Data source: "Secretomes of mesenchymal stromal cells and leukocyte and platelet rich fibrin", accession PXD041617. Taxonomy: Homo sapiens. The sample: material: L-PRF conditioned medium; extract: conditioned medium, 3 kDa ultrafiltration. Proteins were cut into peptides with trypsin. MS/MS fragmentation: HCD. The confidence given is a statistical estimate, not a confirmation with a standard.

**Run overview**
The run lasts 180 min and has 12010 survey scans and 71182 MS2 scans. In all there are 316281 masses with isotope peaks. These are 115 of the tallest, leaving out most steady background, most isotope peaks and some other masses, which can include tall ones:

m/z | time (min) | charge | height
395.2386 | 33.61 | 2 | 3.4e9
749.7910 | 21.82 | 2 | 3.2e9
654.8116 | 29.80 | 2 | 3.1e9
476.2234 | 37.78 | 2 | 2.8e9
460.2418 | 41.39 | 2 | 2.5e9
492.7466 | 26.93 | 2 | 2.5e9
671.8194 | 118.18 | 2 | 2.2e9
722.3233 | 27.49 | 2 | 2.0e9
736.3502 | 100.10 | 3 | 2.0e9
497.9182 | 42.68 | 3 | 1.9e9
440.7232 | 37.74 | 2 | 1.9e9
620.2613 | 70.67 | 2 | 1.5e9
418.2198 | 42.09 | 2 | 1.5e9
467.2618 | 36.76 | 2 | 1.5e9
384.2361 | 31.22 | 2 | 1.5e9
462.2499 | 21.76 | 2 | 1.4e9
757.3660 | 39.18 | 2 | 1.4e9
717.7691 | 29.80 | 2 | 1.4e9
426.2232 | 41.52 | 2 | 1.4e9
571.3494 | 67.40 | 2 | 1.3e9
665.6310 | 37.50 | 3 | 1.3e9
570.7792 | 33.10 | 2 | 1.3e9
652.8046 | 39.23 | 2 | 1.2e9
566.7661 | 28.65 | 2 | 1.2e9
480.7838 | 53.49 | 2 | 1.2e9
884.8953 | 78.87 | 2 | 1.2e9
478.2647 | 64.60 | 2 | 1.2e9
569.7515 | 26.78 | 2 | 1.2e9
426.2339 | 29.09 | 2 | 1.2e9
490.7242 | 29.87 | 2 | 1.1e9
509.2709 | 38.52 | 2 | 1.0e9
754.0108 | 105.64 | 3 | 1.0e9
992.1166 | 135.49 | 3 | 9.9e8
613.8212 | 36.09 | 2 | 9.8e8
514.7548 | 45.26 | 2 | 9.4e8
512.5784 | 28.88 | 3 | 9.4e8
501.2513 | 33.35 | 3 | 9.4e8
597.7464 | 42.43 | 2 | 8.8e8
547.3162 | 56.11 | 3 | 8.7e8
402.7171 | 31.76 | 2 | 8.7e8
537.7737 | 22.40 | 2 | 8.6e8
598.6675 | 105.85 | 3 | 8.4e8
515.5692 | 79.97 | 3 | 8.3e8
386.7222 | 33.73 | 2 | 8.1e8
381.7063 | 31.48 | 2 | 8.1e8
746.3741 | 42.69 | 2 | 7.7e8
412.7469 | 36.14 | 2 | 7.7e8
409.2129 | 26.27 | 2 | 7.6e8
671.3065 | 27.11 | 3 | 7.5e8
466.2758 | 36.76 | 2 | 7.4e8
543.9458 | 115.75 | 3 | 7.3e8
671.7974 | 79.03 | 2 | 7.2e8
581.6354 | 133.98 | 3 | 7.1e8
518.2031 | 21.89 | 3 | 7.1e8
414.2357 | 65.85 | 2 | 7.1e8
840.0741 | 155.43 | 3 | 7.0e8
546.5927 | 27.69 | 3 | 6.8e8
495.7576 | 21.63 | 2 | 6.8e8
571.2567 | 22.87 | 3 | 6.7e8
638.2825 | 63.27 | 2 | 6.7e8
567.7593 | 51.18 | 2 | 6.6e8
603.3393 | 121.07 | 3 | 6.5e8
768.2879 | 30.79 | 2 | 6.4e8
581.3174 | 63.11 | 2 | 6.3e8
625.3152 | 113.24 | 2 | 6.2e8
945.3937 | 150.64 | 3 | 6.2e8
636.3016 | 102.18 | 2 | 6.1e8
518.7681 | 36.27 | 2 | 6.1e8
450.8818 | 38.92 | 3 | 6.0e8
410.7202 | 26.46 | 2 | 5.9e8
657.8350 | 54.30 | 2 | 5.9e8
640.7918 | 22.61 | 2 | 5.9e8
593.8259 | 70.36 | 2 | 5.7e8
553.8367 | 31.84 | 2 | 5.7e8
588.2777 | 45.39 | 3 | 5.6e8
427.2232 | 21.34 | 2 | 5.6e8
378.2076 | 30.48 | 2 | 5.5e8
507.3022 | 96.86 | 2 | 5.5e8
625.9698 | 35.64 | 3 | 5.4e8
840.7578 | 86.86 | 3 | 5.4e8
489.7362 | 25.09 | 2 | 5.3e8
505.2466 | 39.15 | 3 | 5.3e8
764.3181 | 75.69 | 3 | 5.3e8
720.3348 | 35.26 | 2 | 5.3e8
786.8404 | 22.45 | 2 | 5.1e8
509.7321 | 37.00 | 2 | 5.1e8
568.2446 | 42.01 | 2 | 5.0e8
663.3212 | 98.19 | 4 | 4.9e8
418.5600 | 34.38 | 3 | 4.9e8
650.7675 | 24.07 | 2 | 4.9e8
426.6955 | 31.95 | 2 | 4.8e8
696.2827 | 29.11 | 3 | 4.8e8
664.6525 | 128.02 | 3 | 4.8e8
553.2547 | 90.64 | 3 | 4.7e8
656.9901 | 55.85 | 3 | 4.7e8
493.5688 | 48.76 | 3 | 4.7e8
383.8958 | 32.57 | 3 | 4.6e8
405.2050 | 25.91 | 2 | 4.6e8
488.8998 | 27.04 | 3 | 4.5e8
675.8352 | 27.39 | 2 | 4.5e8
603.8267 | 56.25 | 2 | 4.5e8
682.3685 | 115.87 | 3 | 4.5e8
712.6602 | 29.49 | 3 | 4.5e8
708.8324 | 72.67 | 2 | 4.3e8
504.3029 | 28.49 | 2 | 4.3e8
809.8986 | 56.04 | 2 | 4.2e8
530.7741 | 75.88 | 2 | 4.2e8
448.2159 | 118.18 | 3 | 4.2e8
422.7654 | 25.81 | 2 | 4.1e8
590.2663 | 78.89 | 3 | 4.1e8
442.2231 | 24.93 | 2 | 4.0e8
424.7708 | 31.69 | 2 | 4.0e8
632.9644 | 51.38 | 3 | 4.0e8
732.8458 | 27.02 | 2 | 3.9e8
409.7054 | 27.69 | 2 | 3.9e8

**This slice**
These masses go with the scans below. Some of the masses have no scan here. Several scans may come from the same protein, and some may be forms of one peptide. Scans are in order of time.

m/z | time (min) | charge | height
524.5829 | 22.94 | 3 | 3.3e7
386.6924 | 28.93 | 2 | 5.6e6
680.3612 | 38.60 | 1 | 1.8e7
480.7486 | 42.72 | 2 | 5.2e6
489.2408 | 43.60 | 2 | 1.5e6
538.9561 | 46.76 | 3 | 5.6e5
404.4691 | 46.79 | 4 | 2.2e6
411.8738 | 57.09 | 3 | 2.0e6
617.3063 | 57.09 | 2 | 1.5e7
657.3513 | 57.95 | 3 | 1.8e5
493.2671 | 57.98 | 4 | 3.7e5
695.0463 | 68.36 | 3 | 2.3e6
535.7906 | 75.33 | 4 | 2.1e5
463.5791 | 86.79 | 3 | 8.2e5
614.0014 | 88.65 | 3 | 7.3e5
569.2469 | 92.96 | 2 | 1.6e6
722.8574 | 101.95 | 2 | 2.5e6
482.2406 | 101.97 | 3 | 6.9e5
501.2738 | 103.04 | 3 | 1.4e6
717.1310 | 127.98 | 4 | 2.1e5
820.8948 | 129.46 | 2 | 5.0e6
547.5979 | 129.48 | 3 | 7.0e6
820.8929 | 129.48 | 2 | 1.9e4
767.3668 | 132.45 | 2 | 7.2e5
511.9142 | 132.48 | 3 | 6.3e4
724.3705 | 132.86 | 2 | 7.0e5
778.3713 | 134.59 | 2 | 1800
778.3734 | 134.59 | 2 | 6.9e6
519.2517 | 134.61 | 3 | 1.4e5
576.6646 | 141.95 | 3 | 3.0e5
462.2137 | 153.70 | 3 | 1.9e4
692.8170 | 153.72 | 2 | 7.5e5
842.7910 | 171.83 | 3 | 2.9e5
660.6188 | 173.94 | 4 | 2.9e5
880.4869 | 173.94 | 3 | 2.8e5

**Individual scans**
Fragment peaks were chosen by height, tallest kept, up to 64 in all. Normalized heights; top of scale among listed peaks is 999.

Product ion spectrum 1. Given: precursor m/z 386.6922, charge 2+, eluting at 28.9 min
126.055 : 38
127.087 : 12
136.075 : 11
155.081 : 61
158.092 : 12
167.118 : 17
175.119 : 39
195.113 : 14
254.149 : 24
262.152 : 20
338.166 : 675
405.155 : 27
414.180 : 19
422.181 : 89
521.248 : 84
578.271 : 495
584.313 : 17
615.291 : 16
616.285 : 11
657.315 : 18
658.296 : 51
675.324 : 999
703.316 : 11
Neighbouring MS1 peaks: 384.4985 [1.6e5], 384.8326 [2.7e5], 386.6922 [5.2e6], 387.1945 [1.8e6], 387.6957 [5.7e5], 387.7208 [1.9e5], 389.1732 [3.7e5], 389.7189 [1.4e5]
Candidates: {"PPGVC(cam)SR": "99%"}
Identified fragments:
127.087 → internal PG-CO
155.081 → internal PG
158.092 → y1-NH3
167.118 → a2
175.119 → y1
195.113 → b2
254.149 → internal PGV
262.152 → y2
338.166 → y6++
405.155 → y3-NH3
414.180 → internal PGVC(cam)
422.181 → y3
521.248 → y4
578.271 → y5
657.315 → y6-H2O
658.296 → y6-NH3
675.324 → y6

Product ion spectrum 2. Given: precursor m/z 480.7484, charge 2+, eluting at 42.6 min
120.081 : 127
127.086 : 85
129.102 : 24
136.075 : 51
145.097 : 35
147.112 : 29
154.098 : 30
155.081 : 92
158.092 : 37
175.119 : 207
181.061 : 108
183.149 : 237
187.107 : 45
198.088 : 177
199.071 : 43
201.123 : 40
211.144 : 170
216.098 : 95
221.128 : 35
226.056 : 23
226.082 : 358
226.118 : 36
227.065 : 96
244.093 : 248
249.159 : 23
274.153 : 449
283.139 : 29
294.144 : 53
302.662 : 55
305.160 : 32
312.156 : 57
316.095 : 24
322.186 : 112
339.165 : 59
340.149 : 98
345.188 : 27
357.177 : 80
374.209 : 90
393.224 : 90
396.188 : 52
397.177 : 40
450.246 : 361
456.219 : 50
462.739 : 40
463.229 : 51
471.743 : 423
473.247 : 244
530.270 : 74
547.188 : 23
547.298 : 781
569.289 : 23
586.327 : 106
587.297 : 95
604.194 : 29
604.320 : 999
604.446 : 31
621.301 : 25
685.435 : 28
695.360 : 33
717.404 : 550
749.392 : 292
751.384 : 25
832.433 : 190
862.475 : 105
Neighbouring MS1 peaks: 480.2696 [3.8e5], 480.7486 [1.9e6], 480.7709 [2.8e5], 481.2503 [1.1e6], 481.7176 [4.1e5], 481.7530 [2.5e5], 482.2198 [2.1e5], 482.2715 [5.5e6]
Candidates: {"QDLGPGAFR": "99%"}
Identified fragments:
120.081 → imm. F
127.086 → internal GP-CO
155.081 → internal GP
158.092 → y1-NH3
175.119 → y1
216.098 → a2
226.082 → b2-H2O
226.118 → internal PGA
227.065 → b2-NH3
244.093 → b2
274.153 → y5++
283.139 → internal GPGA
302.662 → y6++
305.160 → y2-NH3
322.186 → y2
339.165 → b3-H2O
340.149 → b3-NH3
357.177 → b3
393.224 → y3
396.188 → b4-H2O
450.246 → y4
471.743 → prec-H2O++
530.270 → y5-NH3
547.298 → y5
587.297 → y6-NH3
604.320 → y6
621.301 → b7-H2O
717.404 → y7
832.433 → y8

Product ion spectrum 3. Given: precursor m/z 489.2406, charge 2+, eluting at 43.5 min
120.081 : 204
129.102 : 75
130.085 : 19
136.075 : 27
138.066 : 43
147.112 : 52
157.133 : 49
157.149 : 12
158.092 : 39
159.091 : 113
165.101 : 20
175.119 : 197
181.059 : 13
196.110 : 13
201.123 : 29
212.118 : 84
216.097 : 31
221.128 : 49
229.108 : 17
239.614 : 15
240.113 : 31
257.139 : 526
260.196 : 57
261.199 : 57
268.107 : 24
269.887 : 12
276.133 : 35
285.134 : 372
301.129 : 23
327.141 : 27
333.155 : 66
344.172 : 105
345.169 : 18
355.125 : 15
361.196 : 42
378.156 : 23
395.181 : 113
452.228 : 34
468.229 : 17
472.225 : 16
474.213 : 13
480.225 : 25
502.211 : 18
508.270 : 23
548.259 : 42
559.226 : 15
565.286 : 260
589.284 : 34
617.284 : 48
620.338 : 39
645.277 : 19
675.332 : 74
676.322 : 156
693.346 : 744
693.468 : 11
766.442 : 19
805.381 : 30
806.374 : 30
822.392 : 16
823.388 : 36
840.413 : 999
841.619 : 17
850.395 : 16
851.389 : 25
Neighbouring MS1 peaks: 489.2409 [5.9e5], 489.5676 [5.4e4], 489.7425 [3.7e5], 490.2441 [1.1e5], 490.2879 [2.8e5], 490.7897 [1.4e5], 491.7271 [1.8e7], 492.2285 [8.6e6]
Candidates: {"HFQGFWR": "99%"}
Identified fragments:
120.081 → imm. F
158.092 → y1-NH3
159.091 → imm. W
175.119 → y1
257.139 → a2
276.133 → internal FQ
285.134 → b2
333.155 → internal FQG
344.172 → y2-NH3
361.196 → y2
395.181 → b3-H2O
480.225 → internal FQGF
508.270 → y3
548.259 → y4-NH3
565.286 → y4
589.284 → a5
617.284 → b5
676.322 → y5-NH3
693.346 → y5
823.388 → y6-NH3
840.413 → y6

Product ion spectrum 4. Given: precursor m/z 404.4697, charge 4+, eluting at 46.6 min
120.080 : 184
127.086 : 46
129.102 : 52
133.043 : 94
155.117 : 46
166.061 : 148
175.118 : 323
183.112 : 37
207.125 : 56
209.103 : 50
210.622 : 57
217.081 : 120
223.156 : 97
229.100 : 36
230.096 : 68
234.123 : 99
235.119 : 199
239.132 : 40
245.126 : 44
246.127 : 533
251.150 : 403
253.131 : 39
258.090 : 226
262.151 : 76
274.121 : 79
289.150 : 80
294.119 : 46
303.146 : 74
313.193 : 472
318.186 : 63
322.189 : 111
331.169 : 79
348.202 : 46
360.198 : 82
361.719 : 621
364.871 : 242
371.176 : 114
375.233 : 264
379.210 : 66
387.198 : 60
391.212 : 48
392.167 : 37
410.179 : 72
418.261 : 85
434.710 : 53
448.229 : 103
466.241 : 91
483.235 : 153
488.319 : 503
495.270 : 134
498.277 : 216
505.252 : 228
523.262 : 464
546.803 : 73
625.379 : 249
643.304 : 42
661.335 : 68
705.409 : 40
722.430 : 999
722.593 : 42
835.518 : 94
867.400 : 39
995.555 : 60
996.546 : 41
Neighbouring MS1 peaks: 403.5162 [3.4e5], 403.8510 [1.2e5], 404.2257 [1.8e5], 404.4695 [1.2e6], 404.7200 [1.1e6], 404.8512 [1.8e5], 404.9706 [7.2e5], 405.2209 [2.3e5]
Candidates: {"LHAGSGPC(cam)LPHLLSR": "99%"}
Identified fragments:
133.043 → imm. C(cam)
175.118 → y1
207.125 → internal PH-CO
209.103 → internal HA
223.156 → a2
230.096 → internal PC(cam)-CO
235.119 → internal PH
245.126 → y2-NH3
246.127 → internal C(cam)L-CO
251.150 → b2
253.131 → b6-H2O++
258.090 → internal PC(cam)
262.151 → y2
274.121 → internal C(cam)L
313.193 → y5++
322.189 → b3
348.202 → internal LPH
361.719 → y6++
364.871 → y9+++
371.176 → internal PC(cam)L
375.233 → y3
379.210 → b4
418.261 → y7++
448.229 → b5-H2O
466.241 → b5
488.319 → y4
495.270 → a6
498.277 → y8++
505.252 → b6-H2O
523.262 → b6
546.803 → y9++
625.379 → y5
705.409 → y6-NH3
722.430 → y6
835.518 → y7
995.555 → y8

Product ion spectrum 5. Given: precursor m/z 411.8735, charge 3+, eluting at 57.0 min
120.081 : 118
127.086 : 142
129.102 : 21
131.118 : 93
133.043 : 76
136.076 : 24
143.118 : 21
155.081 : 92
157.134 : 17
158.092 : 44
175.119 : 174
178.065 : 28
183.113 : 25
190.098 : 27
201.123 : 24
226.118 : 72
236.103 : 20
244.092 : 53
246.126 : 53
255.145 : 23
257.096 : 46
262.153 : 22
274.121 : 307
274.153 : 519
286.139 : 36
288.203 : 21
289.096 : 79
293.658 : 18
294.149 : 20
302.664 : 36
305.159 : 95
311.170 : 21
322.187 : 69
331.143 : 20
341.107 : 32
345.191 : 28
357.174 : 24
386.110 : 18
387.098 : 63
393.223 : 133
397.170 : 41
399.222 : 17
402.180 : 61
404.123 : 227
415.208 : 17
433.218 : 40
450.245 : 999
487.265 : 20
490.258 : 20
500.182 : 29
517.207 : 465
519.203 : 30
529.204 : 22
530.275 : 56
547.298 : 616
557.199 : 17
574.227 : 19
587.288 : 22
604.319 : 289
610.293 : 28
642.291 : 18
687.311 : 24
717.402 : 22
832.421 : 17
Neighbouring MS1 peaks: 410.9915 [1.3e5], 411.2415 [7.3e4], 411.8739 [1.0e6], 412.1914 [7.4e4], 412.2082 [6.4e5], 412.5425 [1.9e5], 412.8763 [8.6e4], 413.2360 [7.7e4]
Relative to scan 2, this peptide measures about 273.12 Da heavier. Recurring here: scan 2's y3, y4, y5, y5++, y6, y6++, y7 and y8. Shifted by that mass: that scan's b2 to 517.207 (b4 here).
Candidates: {"LC(cam)QDLGPGAFR": "99%"}
Identified fragments:
120.081 → imm. F
127.086 → internal GP-CO
133.043 → imm. C(cam)
155.081 → internal GP
158.092 → y1-NH3
175.119 → y1
226.118 → internal PGA
244.092 → internal QD
246.126 → a2
274.121 → b2
274.153 → y5++
286.139 → internal DLG
289.096 → internal C(cam)Q
294.149 → y6-NH3++
302.664 → y6++
305.159 → y2-NH3
322.187 → y2
357.174 → internal QDL
393.223 → y3
402.180 → b3
404.123 → internal C(cam)QD
433.218 → y4-NH3
450.245 → y4
500.182 → b4-NH3
517.207 → b4
530.275 → y5-NH3
547.298 → y5
587.288 → y6-NH3
604.319 → y6
687.311 → b6
717.402 → y7
832.421 → y8

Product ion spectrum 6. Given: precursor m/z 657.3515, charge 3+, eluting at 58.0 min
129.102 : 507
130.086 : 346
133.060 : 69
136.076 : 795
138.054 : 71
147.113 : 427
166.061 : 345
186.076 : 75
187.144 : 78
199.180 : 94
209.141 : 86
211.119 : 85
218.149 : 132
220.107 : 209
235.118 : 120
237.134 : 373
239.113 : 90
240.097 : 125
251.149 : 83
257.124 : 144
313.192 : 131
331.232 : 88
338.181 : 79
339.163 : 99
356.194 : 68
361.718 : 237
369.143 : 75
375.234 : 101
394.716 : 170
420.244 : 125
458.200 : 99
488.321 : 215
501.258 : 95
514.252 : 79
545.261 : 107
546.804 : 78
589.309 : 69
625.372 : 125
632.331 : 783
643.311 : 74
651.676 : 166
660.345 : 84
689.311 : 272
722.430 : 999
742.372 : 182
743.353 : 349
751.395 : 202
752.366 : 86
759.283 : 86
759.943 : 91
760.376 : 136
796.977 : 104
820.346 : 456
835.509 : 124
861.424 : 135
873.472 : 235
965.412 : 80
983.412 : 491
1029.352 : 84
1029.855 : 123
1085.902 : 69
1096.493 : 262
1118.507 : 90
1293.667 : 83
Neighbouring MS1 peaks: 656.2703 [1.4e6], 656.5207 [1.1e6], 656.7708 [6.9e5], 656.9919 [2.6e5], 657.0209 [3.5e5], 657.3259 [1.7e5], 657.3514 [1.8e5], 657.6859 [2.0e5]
Against scan 4, the neutral mass is about 355.18 Da heavier. The peaks in common include that scan's y3, y4, y5, y5++, y6, y6++, y7 and y9++.
Candidates: {"QQVLHAGSGPC(cam)LPHLLSR": "99%"}
Identified fragments:
239.113 → b2-H2O
240.097 → b2-NH3
257.124 → b2
313.192 → y5++
338.181 → b3-H2O
339.163 → b3-NH3
356.194 → b3
361.718 → y6++
375.234 → y3
488.321 → y4
546.804 → y9++
589.309 → b5-NH3
625.372 → y5
651.676 → prec-NH3+++
660.345 → b6-NH3
722.430 → y6
742.372 → y14-H2O++
751.395 → y14++
835.509 → y7
861.424 → b9-NH3
1118.507 → b11-NH3
1293.667 → y12

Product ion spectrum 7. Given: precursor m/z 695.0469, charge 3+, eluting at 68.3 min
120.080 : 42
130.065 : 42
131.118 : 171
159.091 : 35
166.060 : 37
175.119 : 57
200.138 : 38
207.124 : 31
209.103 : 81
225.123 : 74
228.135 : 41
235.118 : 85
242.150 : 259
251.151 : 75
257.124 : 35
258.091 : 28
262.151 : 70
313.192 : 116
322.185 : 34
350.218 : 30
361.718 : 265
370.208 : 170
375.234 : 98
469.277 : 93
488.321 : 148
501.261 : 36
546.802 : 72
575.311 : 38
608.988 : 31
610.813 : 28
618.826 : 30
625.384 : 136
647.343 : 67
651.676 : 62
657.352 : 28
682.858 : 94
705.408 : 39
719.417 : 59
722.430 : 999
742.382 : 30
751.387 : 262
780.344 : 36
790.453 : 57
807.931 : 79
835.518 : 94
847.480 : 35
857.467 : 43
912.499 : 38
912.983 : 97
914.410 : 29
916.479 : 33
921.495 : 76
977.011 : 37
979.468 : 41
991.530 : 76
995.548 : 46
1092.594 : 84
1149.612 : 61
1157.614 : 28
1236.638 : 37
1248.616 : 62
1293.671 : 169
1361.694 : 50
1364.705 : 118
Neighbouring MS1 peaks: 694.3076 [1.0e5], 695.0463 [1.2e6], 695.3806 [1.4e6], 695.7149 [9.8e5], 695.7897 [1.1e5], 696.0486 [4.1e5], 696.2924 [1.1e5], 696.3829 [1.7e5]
Compared with scan 6, the neutral mass is about 113.09 Da heavier. The peaks in common include scan 6's y5, y5++, y6, y6++, y7, y9++, y12 and y14++. Moved by the same mass: scan 6's b2 to 370.208 (b3 here), b3 to 469.277 (b4 here).
Candidates: {"LQQVLHAGSGPC(cam)LPHLLSR": "99%"}
Identified fragments:
175.119 → y1
200.138 → internal QV-CO
207.124 → internal PH-CO
209.103 → internal HA
225.123 → b2-NH3
228.135 → internal QV
235.118 → internal PH
242.150 → b2
251.151 → internal LH
257.124 → internal QQ
258.091 → internal PC(cam)
262.151 → y2
313.192 → y5++
322.185 → internal LHA
350.218 → internal VLH
361.718 → y6++
370.208 → b3
375.234 → y3
469.277 → b4
488.321 → y4
546.802 → y9++
575.311 → y10++
618.826 → y11++
625.384 → y5
647.343 → y12++
657.352 → y18+++
682.858 → y13++
705.408 → y6-NH3
719.417 → b6
722.430 → y6
742.382 → y14-H2O++
751.387 → y14++
790.453 → b7
807.931 → y15++
835.518 → y7
847.480 → b8
857.467 → y16++
912.499 → y17-H2O++
912.983 → y17-NH3++
921.495 → y17++
977.011 → y18-NH3++
991.530 → b10
995.548 → y8
1092.594 → y9
1149.612 → y10
1236.638 → y11
1248.616 → b12
1293.671 → y12
1361.694 → b13
1364.705 → y13

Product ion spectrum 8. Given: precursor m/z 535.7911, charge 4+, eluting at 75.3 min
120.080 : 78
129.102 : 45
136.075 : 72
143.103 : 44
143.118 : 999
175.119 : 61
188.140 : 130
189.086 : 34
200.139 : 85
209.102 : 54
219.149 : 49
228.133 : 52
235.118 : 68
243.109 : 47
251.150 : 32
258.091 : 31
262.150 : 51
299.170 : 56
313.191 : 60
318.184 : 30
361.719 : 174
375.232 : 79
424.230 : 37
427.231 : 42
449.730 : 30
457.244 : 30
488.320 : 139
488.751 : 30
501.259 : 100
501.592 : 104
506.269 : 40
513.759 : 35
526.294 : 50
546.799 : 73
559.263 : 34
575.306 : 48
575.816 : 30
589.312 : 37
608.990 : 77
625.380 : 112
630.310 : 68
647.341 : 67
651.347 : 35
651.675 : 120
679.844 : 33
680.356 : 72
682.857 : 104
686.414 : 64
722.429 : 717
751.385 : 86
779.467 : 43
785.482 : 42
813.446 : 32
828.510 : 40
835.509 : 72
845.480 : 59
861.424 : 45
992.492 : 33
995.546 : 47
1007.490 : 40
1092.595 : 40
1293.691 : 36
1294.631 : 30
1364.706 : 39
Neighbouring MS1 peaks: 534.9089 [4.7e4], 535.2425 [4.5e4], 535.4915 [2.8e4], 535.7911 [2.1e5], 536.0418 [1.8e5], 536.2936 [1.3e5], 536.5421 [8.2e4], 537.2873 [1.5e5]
Compared with scan 7, the neutral mass is about 57.02 Da heavier. Recurring here: scan 7's y9, y9++, y10++, y12, y12++, y13, y13++ and y14++. Shifted by that mass: scan 7's b2 to 299.170, b3 to 427.231, b4 to 526.294.
Candidates: {"(cam)-LQQVLHAGSGPC(cam)LPHLLSR": "75%", "another sequence or form": "25%"}
Identified fragments:
143.118 → a1
175.119 → y1
200.139 → internal QV-CO
209.102 → internal HA
228.133 → internal QV
235.118 → internal PH
251.150 → internal LH
258.091 → internal PC(cam)
262.150 → y2
299.170 → b2
313.191 → y5++
361.719 → y6++
375.232 → y3
427.231 → b3
488.320 → y4
501.259 → y14+++
501.592 → y14+++ isotope
526.294 → b4
546.799 → y9++
575.306 → y10++
589.312 → b16+++
625.380 → y5
647.341 → y12++
682.857 → y13++
722.429 → y6
751.385 → y14++
835.509 → y7
995.546 → y8
1092.595 → y9
1293.691 → y12
1364.706 → y13

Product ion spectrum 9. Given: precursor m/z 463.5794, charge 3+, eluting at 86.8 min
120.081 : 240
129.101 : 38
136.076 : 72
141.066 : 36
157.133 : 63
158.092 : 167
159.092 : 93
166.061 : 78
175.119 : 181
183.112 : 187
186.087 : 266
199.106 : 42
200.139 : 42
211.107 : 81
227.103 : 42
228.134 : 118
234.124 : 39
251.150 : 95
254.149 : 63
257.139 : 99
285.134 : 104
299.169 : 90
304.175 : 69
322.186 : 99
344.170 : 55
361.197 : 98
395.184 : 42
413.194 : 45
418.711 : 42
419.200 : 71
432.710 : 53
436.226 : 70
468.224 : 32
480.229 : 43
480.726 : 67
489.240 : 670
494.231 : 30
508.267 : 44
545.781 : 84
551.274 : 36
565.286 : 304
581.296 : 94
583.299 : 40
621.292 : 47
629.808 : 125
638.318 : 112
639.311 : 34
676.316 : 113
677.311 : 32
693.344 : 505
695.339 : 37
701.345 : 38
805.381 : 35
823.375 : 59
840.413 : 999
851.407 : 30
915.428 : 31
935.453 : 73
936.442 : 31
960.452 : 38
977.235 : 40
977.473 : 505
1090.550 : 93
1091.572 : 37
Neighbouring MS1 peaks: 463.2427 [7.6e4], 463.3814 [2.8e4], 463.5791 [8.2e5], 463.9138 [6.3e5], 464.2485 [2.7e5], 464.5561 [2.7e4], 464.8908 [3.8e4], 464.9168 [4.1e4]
Against scan 3, the neutral mass is about 411.25 Da heavier. Shared peaks include scan 3's y1, y2, y3, y4, y5 and y6.
Candidates: {"LNAIHFQGFWR": "99%"}
Identified fragments:
120.081 → imm. F
158.092 → y1-NH3
159.092 → imm. W
175.119 → y1
186.087 → internal NA
200.139 → a2
211.107 → b2-NH3
228.134 → b2
251.150 → internal IH
257.139 → internal HF-CO
285.134 → internal HF
299.169 → b3
322.186 → internal AIH
344.170 → y2-NH3
361.197 → y2
413.194 → internal HFQ
436.226 → internal NAIH
480.726 → y7-NH3++
489.240 → y7++
508.267 → y3
545.781 → y8++
565.286 → y4
581.296 → y9++
629.808 → y10-NH3++
638.318 → y10++
676.316 → y5-NH3
693.344 → y5
823.375 → y6-NH3
840.413 → y6
960.452 → y7-NH3
977.473 → y7
1090.550 → y8

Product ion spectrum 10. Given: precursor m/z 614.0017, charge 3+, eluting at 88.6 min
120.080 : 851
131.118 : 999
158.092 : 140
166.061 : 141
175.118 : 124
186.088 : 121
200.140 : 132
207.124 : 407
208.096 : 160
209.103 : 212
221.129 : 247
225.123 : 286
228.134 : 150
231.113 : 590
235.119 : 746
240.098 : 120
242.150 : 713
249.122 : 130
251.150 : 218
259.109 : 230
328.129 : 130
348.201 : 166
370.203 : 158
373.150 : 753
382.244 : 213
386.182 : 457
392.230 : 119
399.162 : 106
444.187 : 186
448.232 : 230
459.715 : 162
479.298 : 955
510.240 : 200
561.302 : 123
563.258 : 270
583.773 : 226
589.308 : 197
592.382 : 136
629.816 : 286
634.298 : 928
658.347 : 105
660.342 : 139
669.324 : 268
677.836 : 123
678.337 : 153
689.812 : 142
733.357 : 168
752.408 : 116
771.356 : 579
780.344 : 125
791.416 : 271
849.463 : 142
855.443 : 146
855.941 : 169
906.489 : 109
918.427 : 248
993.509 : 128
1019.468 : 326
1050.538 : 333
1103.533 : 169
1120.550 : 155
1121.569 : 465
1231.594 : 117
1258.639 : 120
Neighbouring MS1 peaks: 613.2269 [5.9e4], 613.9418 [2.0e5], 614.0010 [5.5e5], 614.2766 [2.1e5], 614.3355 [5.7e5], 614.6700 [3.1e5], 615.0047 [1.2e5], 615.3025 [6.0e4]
Relative to scan 7, this peptide measures about 243.14 Da lighter. The peaks in common include scan 7's b2 and b3. Moved by the same mass: that scan's y5 to 382.244 (y3 here), y6 to 479.298 (y4 here), y7 to 592.382 (y5 here), y8 to 752.408 (y6 here), y9 to 849.463 (y7 here).
Candidates: {"LQQVLHAGSGPC(cam)LPHLL": "99%"}
Identified fragments:
225.123 → b2-NH3
242.150 → b2
348.201 → internal LPH
370.203 → b3
382.244 → y3
479.298 → y4
561.302 → y11++
592.382 → y5
629.816 → y12++
752.408 → y6
791.416 → y15-NH3++
849.463 → y7
855.443 → y16-NH3++
855.941 → y16-NH3++ isotope
906.489 → y8
993.509 → y9
1050.538 → y10
1121.569 → y11
1231.594 → b12-NH3
1258.639 → y12

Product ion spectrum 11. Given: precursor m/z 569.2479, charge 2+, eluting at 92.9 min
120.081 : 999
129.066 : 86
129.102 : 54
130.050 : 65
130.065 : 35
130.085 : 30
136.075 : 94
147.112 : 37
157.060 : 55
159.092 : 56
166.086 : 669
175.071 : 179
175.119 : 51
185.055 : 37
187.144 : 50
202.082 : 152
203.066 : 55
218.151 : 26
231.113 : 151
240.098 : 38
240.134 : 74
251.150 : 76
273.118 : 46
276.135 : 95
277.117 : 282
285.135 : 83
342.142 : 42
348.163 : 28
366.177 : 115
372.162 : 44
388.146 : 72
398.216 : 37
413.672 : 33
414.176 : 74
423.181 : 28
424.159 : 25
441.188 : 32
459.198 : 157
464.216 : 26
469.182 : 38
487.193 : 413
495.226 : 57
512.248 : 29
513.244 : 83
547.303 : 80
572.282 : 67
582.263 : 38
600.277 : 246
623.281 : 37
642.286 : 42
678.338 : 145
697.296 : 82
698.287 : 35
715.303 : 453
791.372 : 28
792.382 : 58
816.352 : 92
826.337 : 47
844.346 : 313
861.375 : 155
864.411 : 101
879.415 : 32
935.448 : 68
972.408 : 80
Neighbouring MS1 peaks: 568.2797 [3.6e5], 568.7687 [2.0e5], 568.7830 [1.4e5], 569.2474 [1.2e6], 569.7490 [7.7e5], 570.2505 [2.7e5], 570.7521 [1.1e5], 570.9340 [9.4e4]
Candidates: {"DSFHLDEQF": "99%"}
Identified fragments:
120.081 → imm. F
166.086 → y1
175.071 → a2
185.055 → b2-H2O
203.066 → b2
251.150 → internal HL
276.135 → y2-H2O
277.117 → y2-NH3
285.135 → internal FH
366.177 → internal HLD
398.216 → internal FHL
413.672 → b7-H2O++
459.198 → a4
469.182 → b4-H2O
487.193 → b4
513.244 → internal FHLD
572.282 → a5
582.263 → b5-H2O
600.277 → b5
697.296 → b6-H2O
715.303 → b6
816.352 → a7
826.337 → b7-H2O
844.346 → b7
972.408 → b8

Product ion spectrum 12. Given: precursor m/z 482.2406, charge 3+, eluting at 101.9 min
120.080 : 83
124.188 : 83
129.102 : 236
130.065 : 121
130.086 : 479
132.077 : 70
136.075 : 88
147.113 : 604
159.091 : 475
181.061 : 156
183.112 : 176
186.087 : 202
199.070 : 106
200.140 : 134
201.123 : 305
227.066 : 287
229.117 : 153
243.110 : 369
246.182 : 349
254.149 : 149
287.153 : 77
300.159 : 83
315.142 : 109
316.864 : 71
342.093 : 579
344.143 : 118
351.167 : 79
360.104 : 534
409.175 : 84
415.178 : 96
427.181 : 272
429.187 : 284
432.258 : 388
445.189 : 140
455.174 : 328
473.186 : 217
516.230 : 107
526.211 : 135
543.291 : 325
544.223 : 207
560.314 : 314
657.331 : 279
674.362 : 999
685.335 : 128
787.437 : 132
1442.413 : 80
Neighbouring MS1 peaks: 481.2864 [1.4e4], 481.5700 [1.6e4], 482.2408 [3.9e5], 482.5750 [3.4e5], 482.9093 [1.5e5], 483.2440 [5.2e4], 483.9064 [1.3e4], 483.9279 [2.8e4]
Candidates: {"EDDLANINQWVK": "99%"}
Identified fragments:
129.102 → y1-H2O
130.086 → y1-NH3
147.113 → y1
159.091 → imm. W
186.087 → internal AN
201.123 → internal DL-CO
227.066 → b2-H2O
229.117 → internal DL
243.110 → internal NQ
246.182 → y2
315.142 → internal QW
342.093 → b3-H2O
344.143 → internal DDL
360.104 → b3
415.178 → internal DDLA
429.187 → internal NQW
432.258 → y3
445.189 → a4
455.174 → b4-H2O
473.186 → b4
516.230 → a5
526.211 → b5-H2O
543.291 → y4-NH3
544.223 → b5
560.314 → y4
657.331 → y5-NH3
674.362 → y5
787.437 → y6

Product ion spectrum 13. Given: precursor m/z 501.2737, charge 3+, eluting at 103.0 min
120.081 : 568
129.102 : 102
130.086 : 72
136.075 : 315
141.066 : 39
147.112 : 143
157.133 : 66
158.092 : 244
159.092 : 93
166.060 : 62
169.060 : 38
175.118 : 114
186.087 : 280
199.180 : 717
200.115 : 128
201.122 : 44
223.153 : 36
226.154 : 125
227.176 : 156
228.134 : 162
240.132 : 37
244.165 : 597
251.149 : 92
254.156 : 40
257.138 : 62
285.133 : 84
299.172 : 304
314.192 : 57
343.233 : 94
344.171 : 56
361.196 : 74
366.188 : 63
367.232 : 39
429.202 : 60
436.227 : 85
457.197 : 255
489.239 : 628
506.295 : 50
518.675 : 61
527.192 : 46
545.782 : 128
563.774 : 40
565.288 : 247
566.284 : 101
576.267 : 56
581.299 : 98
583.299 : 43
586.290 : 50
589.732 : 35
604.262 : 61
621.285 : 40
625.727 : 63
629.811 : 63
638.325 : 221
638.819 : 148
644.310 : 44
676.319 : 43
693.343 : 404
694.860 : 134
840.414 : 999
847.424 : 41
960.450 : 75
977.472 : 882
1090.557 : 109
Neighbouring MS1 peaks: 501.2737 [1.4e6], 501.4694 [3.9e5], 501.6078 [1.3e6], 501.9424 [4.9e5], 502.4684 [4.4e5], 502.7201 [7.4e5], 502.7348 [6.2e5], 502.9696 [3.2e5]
Relative to scan 9, this peptide measures about 113.08 Da heavier. The peaks in common include scan 9's y5, y6, y7, y7++, y8, y8++, y9++ and y10++.
Candidates: {"LLNAIHFQGFWR": "99%"}
Identified fragments:
120.081 → imm. F
158.092 → y1-NH3
159.092 → imm. W
175.118 → y1
186.087 → internal NA
199.180 → a2
223.153 → internal IH-CO
227.176 → b2
228.134 → internal LN
251.149 → internal IH
257.138 → internal HF-CO
285.133 → internal HF
299.172 → internal LNA
344.171 → y2-NH3
361.196 → y2
436.227 → internal NAIH
489.239 → y7++
545.782 → y8++
565.288 → y4
581.299 → y9++
629.811 → y10-NH3++
638.325 → y10++
676.319 → y5-NH3
693.343 → y5
694.860 → y11++
840.414 → y6
960.450 → y7-NH3
977.472 → y7
1090.557 → y8

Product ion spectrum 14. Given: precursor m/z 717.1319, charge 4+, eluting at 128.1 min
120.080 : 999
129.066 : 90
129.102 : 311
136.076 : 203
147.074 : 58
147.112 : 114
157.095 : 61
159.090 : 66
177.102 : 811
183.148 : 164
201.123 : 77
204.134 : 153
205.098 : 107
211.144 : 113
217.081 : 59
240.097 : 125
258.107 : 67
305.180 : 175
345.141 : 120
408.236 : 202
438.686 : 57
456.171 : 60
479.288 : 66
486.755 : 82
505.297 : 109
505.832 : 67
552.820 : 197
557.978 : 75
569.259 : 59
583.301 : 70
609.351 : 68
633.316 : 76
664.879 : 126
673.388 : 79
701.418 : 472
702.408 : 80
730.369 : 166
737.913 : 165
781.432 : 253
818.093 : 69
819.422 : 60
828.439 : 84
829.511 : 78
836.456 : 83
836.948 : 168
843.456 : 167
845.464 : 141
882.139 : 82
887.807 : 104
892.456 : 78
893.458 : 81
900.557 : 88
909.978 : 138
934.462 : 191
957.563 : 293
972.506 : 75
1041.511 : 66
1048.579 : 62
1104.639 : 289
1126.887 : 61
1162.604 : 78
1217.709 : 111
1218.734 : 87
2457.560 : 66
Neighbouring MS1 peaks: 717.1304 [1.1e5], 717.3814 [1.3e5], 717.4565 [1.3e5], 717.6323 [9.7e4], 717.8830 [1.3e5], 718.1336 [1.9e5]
Candidates: {"GFPIKEDFLEQSEQLFGAKPVSLTGK": "99%"}
Identified fragments:
120.080 → imm. F
129.066 → internal GA
129.102 → y1-H2O
147.112 → y1
177.102 → a2
183.148 → internal PI-CO
201.123 → y4-NH3++
204.134 → y2
205.098 → b2
211.144 → internal PI
217.081 → internal SE
240.097 → internal EQ-H2O
258.107 → internal EQ
305.180 → y3
345.141 → internal EQS
479.288 → y10++
505.297 → y5
552.820 → y11++
664.879 → y13-NH3++
673.388 → y13++
701.418 → y7
737.913 → y14++
781.432 → y15++
829.511 → y8
836.456 → y16-H2O++
836.948 → y16-NH3++
845.464 → y16++
887.807 → y24+++
900.557 → y9
909.978 → y17++
934.462 → b8
957.563 → y10
1104.639 → y11
1217.709 → y12

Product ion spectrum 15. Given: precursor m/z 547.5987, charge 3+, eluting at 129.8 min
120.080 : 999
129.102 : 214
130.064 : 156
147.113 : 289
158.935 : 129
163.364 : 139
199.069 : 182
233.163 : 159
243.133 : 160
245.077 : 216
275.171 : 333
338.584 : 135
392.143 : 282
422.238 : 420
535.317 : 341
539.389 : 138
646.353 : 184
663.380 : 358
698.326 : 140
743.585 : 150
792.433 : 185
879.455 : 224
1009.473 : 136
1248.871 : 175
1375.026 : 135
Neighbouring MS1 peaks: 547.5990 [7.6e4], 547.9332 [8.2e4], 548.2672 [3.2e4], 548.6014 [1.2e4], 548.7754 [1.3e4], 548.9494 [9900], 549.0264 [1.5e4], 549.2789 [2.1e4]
Candidates: {"EDFLEQSEQLFGAK": "99%"}
Identified fragments:
120.080 → imm. F
129.102 → y1-H2O
147.113 → y1
243.133 → internal LE
245.077 → b2
275.171 → y3
392.143 → b3
422.238 → y4
535.317 → y5
646.353 → y6-NH3
663.380 → y6
792.433 → y7
879.455 → y8

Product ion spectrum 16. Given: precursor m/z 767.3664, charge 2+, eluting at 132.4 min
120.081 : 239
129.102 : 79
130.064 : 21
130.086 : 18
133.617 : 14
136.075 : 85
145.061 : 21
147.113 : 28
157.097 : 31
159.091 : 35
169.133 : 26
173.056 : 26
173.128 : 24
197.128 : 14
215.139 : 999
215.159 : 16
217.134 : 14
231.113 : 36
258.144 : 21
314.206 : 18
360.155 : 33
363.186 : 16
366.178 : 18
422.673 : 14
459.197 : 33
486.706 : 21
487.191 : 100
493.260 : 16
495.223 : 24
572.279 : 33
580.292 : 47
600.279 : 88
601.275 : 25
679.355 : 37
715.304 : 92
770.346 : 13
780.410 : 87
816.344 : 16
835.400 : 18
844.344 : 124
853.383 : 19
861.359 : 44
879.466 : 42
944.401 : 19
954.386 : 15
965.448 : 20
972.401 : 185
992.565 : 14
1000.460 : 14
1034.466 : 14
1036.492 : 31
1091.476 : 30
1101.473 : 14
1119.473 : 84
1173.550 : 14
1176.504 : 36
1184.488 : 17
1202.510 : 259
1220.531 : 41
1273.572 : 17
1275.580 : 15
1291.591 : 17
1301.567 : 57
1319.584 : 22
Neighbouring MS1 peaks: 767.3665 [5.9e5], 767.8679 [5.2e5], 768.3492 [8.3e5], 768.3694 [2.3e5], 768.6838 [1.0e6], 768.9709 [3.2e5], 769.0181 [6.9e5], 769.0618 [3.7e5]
Compared with scan 11, the neutral mass is about 396.24 Da heavier. Recurring here: scan 11's b4, b5, b6, b7 and b8.
Candidates: {"DSFHLDEQFTVPV": "99%"}
Identified fragments:
120.081 → imm. F
197.128 → y2-H2O
215.139 → y2
314.206 → y3
366.178 → internal HLD
422.673 → b7++
459.197 → a4
486.706 → b8++
487.191 → b4
495.223 → internal HLDE
572.279 → a5
600.279 → b5
715.304 → b6
844.344 → b7
954.386 → b8-H2O
972.401 → b8
1091.476 → a9
1101.473 → b9-H2O
1119.473 → b9
1202.510 → b10-H2O
1220.531 → b10
1291.591 → a11
1301.567 → b11-H2O
1319.584 → b11

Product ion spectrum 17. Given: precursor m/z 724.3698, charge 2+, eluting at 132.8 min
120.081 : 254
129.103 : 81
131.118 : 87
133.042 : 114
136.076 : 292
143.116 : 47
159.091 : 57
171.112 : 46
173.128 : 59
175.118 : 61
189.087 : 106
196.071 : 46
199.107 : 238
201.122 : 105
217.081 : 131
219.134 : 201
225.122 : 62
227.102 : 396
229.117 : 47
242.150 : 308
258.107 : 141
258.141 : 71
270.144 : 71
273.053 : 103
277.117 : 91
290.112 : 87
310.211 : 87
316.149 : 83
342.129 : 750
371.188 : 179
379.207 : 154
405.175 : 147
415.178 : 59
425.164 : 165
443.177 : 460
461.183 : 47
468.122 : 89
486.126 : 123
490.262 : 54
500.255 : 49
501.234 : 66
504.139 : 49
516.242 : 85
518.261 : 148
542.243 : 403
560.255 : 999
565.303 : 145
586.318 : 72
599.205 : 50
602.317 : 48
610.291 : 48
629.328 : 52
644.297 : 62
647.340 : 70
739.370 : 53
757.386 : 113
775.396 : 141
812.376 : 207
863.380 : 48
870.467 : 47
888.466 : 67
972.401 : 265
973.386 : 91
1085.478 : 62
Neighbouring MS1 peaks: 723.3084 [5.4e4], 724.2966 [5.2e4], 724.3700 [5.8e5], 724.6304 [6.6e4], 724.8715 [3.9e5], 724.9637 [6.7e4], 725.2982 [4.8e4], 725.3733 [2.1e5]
Candidates: {"IQEFLSGLPEDTV": "99%"}
Identified fragments:
120.081 → imm. F
201.122 → y2-H2O
219.134 → y2
225.122 → b2-NH3
242.150 → b2
316.149 → y3-H2O
342.129 → internal PED
371.188 → b3
405.175 → internal QEF
443.177 → internal PEDT
490.262 → a4
500.255 → b4-H2O
501.234 → b4-NH3
518.261 → b4
542.243 → y5-H2O
560.255 → y5
757.386 → b7-H2O
775.396 → b7
870.467 → b8-H2O
888.466 → b8

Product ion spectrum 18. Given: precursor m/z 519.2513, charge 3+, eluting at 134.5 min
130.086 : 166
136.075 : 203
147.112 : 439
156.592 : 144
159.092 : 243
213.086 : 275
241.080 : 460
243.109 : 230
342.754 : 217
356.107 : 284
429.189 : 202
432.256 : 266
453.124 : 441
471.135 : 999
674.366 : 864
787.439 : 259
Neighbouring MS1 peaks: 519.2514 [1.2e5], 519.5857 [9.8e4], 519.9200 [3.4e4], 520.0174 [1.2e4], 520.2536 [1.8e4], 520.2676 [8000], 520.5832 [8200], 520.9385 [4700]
Against scan 12, the neutral mass is about 111.03 Da heavier. The peaks in common include that scan's y1, y3, y5 and y6. Shifted by that mass: scan 12's b3 to 471.135 (b4 here).
Candidates: {"(pyro)-QEDDLANINQWVK": "99%"}
Identified fragments:
130.086 → y1-NH3
147.112 → y1
159.092 → imm. W
213.086 → a2
241.080 → b2
243.109 → internal NQ
356.107 → b3
429.189 → internal NQW
432.256 → y3
453.124 → b4-H2O
471.135 → b4
674.366 → y5
787.439 → y6

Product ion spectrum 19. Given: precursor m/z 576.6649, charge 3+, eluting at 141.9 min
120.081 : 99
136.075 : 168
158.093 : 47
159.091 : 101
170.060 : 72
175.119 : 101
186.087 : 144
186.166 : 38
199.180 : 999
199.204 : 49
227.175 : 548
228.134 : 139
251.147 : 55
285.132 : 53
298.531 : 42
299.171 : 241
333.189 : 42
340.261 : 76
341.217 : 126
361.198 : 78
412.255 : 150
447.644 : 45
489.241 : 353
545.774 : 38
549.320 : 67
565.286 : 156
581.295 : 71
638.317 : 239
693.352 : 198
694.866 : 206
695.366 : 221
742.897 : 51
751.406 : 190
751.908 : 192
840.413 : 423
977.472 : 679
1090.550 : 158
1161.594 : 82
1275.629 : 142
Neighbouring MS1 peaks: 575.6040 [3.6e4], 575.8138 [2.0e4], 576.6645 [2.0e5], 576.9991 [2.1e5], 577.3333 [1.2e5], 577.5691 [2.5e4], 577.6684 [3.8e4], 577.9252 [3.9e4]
Against scan 13, this peptide measures about 226.17 Da heavier. Shared peaks include that scan's y6, y7, y7++, y8, y8++, y9++, y10++ and y11++.
Candidates: {"LLLLNAIHFQGFWR": "99%"}
Identified fragments:
120.081 → imm. F
158.093 → y1-NH3
159.091 → imm. W
175.119 → y1
186.087 → internal NA
199.180 → a2
227.175 → b2
228.134 → internal LN
285.132 → internal HF
299.171 → internal LNA
340.261 → b3
341.217 → internal LLN
361.198 → y2
412.255 → internal LLNA
489.241 → y7++
545.774 → y8++
565.286 → y4
581.295 → y9++
638.317 → y10++
693.352 → y5
694.866 → y11++
695.366 → y11++ isotope
742.897 → y12-NH3++
751.406 → y12++
751.908 → y12++ isotope
840.413 → y6
977.472 → y7
1090.550 → y8
1161.594 → y9
1275.629 → y10

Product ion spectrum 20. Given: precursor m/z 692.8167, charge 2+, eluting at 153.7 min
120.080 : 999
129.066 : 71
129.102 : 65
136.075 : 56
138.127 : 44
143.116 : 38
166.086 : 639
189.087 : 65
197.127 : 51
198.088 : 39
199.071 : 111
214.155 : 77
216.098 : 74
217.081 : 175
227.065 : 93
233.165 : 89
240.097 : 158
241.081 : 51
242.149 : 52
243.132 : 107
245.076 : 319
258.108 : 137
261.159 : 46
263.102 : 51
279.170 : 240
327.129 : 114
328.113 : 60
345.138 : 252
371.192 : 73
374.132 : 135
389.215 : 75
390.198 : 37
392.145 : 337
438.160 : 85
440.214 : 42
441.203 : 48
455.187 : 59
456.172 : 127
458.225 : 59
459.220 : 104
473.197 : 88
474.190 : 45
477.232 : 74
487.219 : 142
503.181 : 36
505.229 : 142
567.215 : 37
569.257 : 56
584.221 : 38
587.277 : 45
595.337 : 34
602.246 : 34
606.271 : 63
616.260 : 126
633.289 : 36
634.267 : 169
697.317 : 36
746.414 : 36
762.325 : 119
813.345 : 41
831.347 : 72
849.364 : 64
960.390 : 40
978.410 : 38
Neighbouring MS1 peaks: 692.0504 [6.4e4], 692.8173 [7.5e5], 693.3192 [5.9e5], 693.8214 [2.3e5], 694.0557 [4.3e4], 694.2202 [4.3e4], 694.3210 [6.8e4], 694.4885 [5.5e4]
Relative to scan 15, this peptide measures about 256.16 Da lighter. The peaks in common include scan 15's b2 and b3. Moved by the same mass: scan 15's y4 to 166.086 (y1 here), y5 to 279.170 (y2 here).
Candidates: {"EDFLEQSEQLF": "99%"}
Identified fragments:
120.080 → imm. F
166.086 → y1
198.088 → internal QS-H2O
214.155 → internal QL-CO
216.098 → internal QS
217.081 → a2
227.065 → b2-H2O
240.097 → internal EQ-H2O
242.149 → internal QL
243.132 → internal LE
245.076 → b2
258.108 → internal EQ
261.159 → y2-H2O
263.102 → internal DF
279.170 → y2
327.129 → internal EQS-H2O
345.138 → internal EQS
371.192 → internal LEQ
374.132 → b3-H2O
389.215 → y3-H2O
390.198 → y3-NH3
392.145 → b3
458.225 → internal LEQS
473.197 → internal QSEQ
477.232 → a4
487.219 → b4-H2O
505.229 → b4
606.271 → y5-NH3
616.260 → b5-H2O
634.267 → b5
762.325 → b6
831.347 → b7-H2O
849.364 → b7
960.390 → b8-H2O
978.410 → b8

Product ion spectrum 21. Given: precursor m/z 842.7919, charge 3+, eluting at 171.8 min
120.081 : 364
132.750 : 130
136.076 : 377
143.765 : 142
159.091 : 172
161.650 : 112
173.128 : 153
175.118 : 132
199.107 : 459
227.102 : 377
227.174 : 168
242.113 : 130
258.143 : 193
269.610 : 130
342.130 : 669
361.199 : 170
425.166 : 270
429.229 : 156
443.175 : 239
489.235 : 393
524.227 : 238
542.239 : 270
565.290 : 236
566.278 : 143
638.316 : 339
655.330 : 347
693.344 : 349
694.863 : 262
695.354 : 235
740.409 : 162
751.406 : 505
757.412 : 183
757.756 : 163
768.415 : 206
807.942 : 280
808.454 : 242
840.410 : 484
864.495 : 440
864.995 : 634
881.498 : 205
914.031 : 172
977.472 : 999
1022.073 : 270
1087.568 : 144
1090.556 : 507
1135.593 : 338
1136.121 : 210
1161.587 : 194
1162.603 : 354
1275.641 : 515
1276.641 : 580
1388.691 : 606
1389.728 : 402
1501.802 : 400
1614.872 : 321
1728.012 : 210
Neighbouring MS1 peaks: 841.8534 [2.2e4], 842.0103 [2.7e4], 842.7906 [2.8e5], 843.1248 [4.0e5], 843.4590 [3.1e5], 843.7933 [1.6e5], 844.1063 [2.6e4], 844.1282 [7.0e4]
Relative to scan 19, this peptide measures about 798.38 Da heavier. Shared peaks include that scan's y7, y7++, y8, y9, y10, y10++, y11++ and y12++.
Candidates: {"SGLPEDTVLLLLNAIHFQGFWR": "99%"}
Identified fragments:
120.081 → imm. F
159.091 → imm. W
175.118 → y1
199.107 → internal PE-CO
227.102 → internal PE
227.174 → internal LL
258.143 → b3
342.130 → internal PED
361.199 → y2
443.175 → internal PEDT
489.235 → y7++
565.290 → y4
638.316 → y10++
655.330 → internal PEDTVL
693.344 → y5
694.863 → y11++
751.406 → y12++
807.942 → y13++
840.410 → y6
864.495 → y14++
864.995 → y14++ isotope
914.031 → y15++
977.472 → y7
1022.073 → y17++
1090.556 → y8
1161.587 → y9
1275.641 → y10
1276.641 → y10 isotope
1501.802 → y12
1614.872 → y13

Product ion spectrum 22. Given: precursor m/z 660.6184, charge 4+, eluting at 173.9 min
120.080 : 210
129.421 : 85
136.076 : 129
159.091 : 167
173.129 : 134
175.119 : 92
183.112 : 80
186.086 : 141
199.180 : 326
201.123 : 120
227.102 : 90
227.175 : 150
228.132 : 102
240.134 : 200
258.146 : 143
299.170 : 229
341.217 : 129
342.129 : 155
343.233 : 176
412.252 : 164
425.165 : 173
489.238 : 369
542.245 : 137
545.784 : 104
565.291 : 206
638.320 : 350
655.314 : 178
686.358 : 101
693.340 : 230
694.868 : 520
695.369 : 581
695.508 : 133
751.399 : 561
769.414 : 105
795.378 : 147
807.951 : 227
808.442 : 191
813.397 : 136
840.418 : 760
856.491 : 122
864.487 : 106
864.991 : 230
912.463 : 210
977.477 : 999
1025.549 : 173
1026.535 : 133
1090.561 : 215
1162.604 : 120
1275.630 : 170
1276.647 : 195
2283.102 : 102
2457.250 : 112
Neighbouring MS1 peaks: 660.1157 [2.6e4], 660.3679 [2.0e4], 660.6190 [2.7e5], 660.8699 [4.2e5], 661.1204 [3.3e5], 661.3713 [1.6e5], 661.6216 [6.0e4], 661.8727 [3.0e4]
Against scan 21, the neutral mass is about 113.09 Da heavier. Recurring here: scan 21's y7++, y8, y10, y10++, y11++, y12++, y13++ and y14++.
Candidates: {"LSGLPEDTVLLLLNAIHFQGFWR": "90%"}
Identified fragments:
120.080 → imm. F
159.091 → imm. W
173.129 → a2
175.119 → y1
183.112 → b2-H2O
186.086 → internal NA
199.180 → internal LL-CO
201.123 → b2
227.102 → internal PE
227.175 → internal LL
228.132 → internal LN
240.134 → b3-H2O
258.146 → b3
299.170 → internal LNA
341.217 → internal LLN
342.129 → internal PED
412.252 → internal LLNA
489.238 → y7++
542.245 → internal PEDTV
545.784 → y8++
565.291 → y4
638.320 → y10++
686.358 → y11-NH3++
693.340 → y5
694.868 → y11++
695.369 → y11++ isotope
751.399 → y12++
795.378 → b8-H2O
807.951 → y13++
813.397 → b8
840.418 → y6
864.487 → y14++
912.463 → b9
977.477 → y7
1025.549 → b10
1090.561 → y8
1275.630 → y10

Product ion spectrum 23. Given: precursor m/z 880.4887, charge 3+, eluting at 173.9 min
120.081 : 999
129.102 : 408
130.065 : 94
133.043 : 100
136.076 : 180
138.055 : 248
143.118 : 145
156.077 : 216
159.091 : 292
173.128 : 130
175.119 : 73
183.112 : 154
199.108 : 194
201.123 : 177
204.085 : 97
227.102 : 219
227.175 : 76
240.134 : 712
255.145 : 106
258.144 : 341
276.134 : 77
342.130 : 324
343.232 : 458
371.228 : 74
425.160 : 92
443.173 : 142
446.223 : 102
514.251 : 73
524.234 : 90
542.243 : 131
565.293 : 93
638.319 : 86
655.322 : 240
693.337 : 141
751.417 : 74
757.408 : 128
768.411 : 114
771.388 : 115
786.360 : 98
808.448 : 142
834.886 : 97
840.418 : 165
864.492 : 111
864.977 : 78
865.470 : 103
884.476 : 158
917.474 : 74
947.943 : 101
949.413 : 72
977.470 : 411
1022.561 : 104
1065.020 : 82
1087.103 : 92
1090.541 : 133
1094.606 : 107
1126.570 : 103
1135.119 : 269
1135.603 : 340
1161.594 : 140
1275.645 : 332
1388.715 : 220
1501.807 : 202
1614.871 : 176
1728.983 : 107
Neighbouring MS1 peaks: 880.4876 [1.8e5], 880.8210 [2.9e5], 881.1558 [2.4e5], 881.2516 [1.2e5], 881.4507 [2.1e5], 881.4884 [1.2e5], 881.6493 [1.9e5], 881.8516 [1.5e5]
Same neutral mass as scan 22, at another charge and at about the same time. The peaks in common include that scan's y5, y6, y7, y8, y10, y10++, y12++ and y14++.
Candidates: {"LSGLPEDTVLLLLNAIHFQGFWR": "90%"}
Identified fragments:
120.081 → imm. F
159.091 → imm. W
173.128 → a2
175.119 → y1
183.112 → b2-H2O
199.108 → internal PE-CO
201.123 → b2
227.102 → internal PE
227.175 → internal LL
240.134 → b3-H2O
258.144 → b3
276.134 → internal FQ
342.130 → internal PED
343.232 → a4
371.228 → b4
443.173 → internal PEDT
542.243 → internal PEDTV
565.293 → y4
638.319 → y10++
693.337 → y5
751.417 → y12++
840.418 → y6
864.492 → y14++
977.470 → y7
1090.541 → y8
1135.119 → y19++
1161.594 → y9
1275.645 → y10
1388.715 → y11
1501.807 → y12
1614.871 → y13

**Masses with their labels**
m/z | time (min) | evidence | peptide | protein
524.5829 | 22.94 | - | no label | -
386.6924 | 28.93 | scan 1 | PPGVC(cam)SR | SERPINF2
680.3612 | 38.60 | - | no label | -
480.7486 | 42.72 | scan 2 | QDLGPGAFR | SERPINF2
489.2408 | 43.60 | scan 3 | HFQGFWR | SERPINF2
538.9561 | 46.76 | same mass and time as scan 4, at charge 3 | LHAGSGPC(cam)LPHLLSR | SERPINF2
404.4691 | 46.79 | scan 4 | LHAGSGPC(cam)LPHLLSR | SERPINF2
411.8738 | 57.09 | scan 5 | LC(cam)QDLGPGAFR | SERPINF2
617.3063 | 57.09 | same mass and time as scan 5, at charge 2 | LC(cam)QDLGPGAFR | SERPINF2
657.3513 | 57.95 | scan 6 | QQVLHAGSGPC(cam)LPHLLSR | SERPINF2
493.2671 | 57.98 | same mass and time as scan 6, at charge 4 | QQVLHAGSGPC(cam)LPHLLSR | SERPINF2
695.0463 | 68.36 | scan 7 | LQQVLHAGSGPC(cam)LPHLLSR | SERPINF2
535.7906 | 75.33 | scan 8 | (cam)-LQQVLHAGSGPC(cam)LPHLLSR (uncertain) | SERPINF2, if the peptide is right
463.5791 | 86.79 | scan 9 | LNAIHFQGFWR | SERPINF2
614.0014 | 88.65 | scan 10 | LQQVLHAGSGPC(cam)LPHLL | SERPINF2
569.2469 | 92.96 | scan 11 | DSFHLDEQF | SERPINF2
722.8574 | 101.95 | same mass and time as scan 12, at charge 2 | EDDLANINQWVK | SERPINF2
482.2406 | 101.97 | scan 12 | EDDLANINQWVK | SERPINF2
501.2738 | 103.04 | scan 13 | LLNAIHFQGFWR | SERPINF2
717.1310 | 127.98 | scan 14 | GFPIKEDFLEQSEQLFGAKPVSLTGK | SERPINF2
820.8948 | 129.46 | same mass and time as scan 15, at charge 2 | EDFLEQSEQLFGAK | SERPINF2
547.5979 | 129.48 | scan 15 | EDFLEQSEQLFGAK | SERPINF2
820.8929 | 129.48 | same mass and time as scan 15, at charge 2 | EDFLEQSEQLFGAK | SERPINF2
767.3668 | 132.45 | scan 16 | DSFHLDEQFTVPV | SERPINF2
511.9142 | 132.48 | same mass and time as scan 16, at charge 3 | DSFHLDEQFTVPV | SERPINF2
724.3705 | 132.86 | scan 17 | IQEFLSGLPEDTV | SERPINF2
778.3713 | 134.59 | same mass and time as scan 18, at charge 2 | (pyro)-QEDDLANINQWVK | SERPINF2
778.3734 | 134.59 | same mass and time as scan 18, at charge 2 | (pyro)-QEDDLANINQWVK | SERPINF2
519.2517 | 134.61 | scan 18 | (pyro)-QEDDLANINQWVK | SERPINF2
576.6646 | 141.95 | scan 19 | LLLLNAIHFQGFWR | SERPINF2
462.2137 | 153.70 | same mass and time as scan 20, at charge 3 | EDFLEQSEQLF | SERPINF2
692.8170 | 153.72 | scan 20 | EDFLEQSEQLF | SERPINF2
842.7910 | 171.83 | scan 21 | SGLPEDTVLLLLNAIHFQGFWR | SERPINF2
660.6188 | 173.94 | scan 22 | LSGLPEDTVLLLLNAIHFQGFWR | SERPINF2
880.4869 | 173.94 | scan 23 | LSGLPEDTVLLLLNAIHFQGFWR | SERPINF2

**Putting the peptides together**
- Scans 1, 2, 3, 4, 5, 6, 7, 9, 10, 11, 12, 13, 14, 15, 16, 17, 18, 19, 20, 21, 22 and 23: 21 peptides of Alpha-2-antiplasmin (SERPINF2, P08697). These scans cover residues 66-72, 132-161, 171-209, 216-242 and 253-265 of its 491 residues. Scan 8 may belong here too.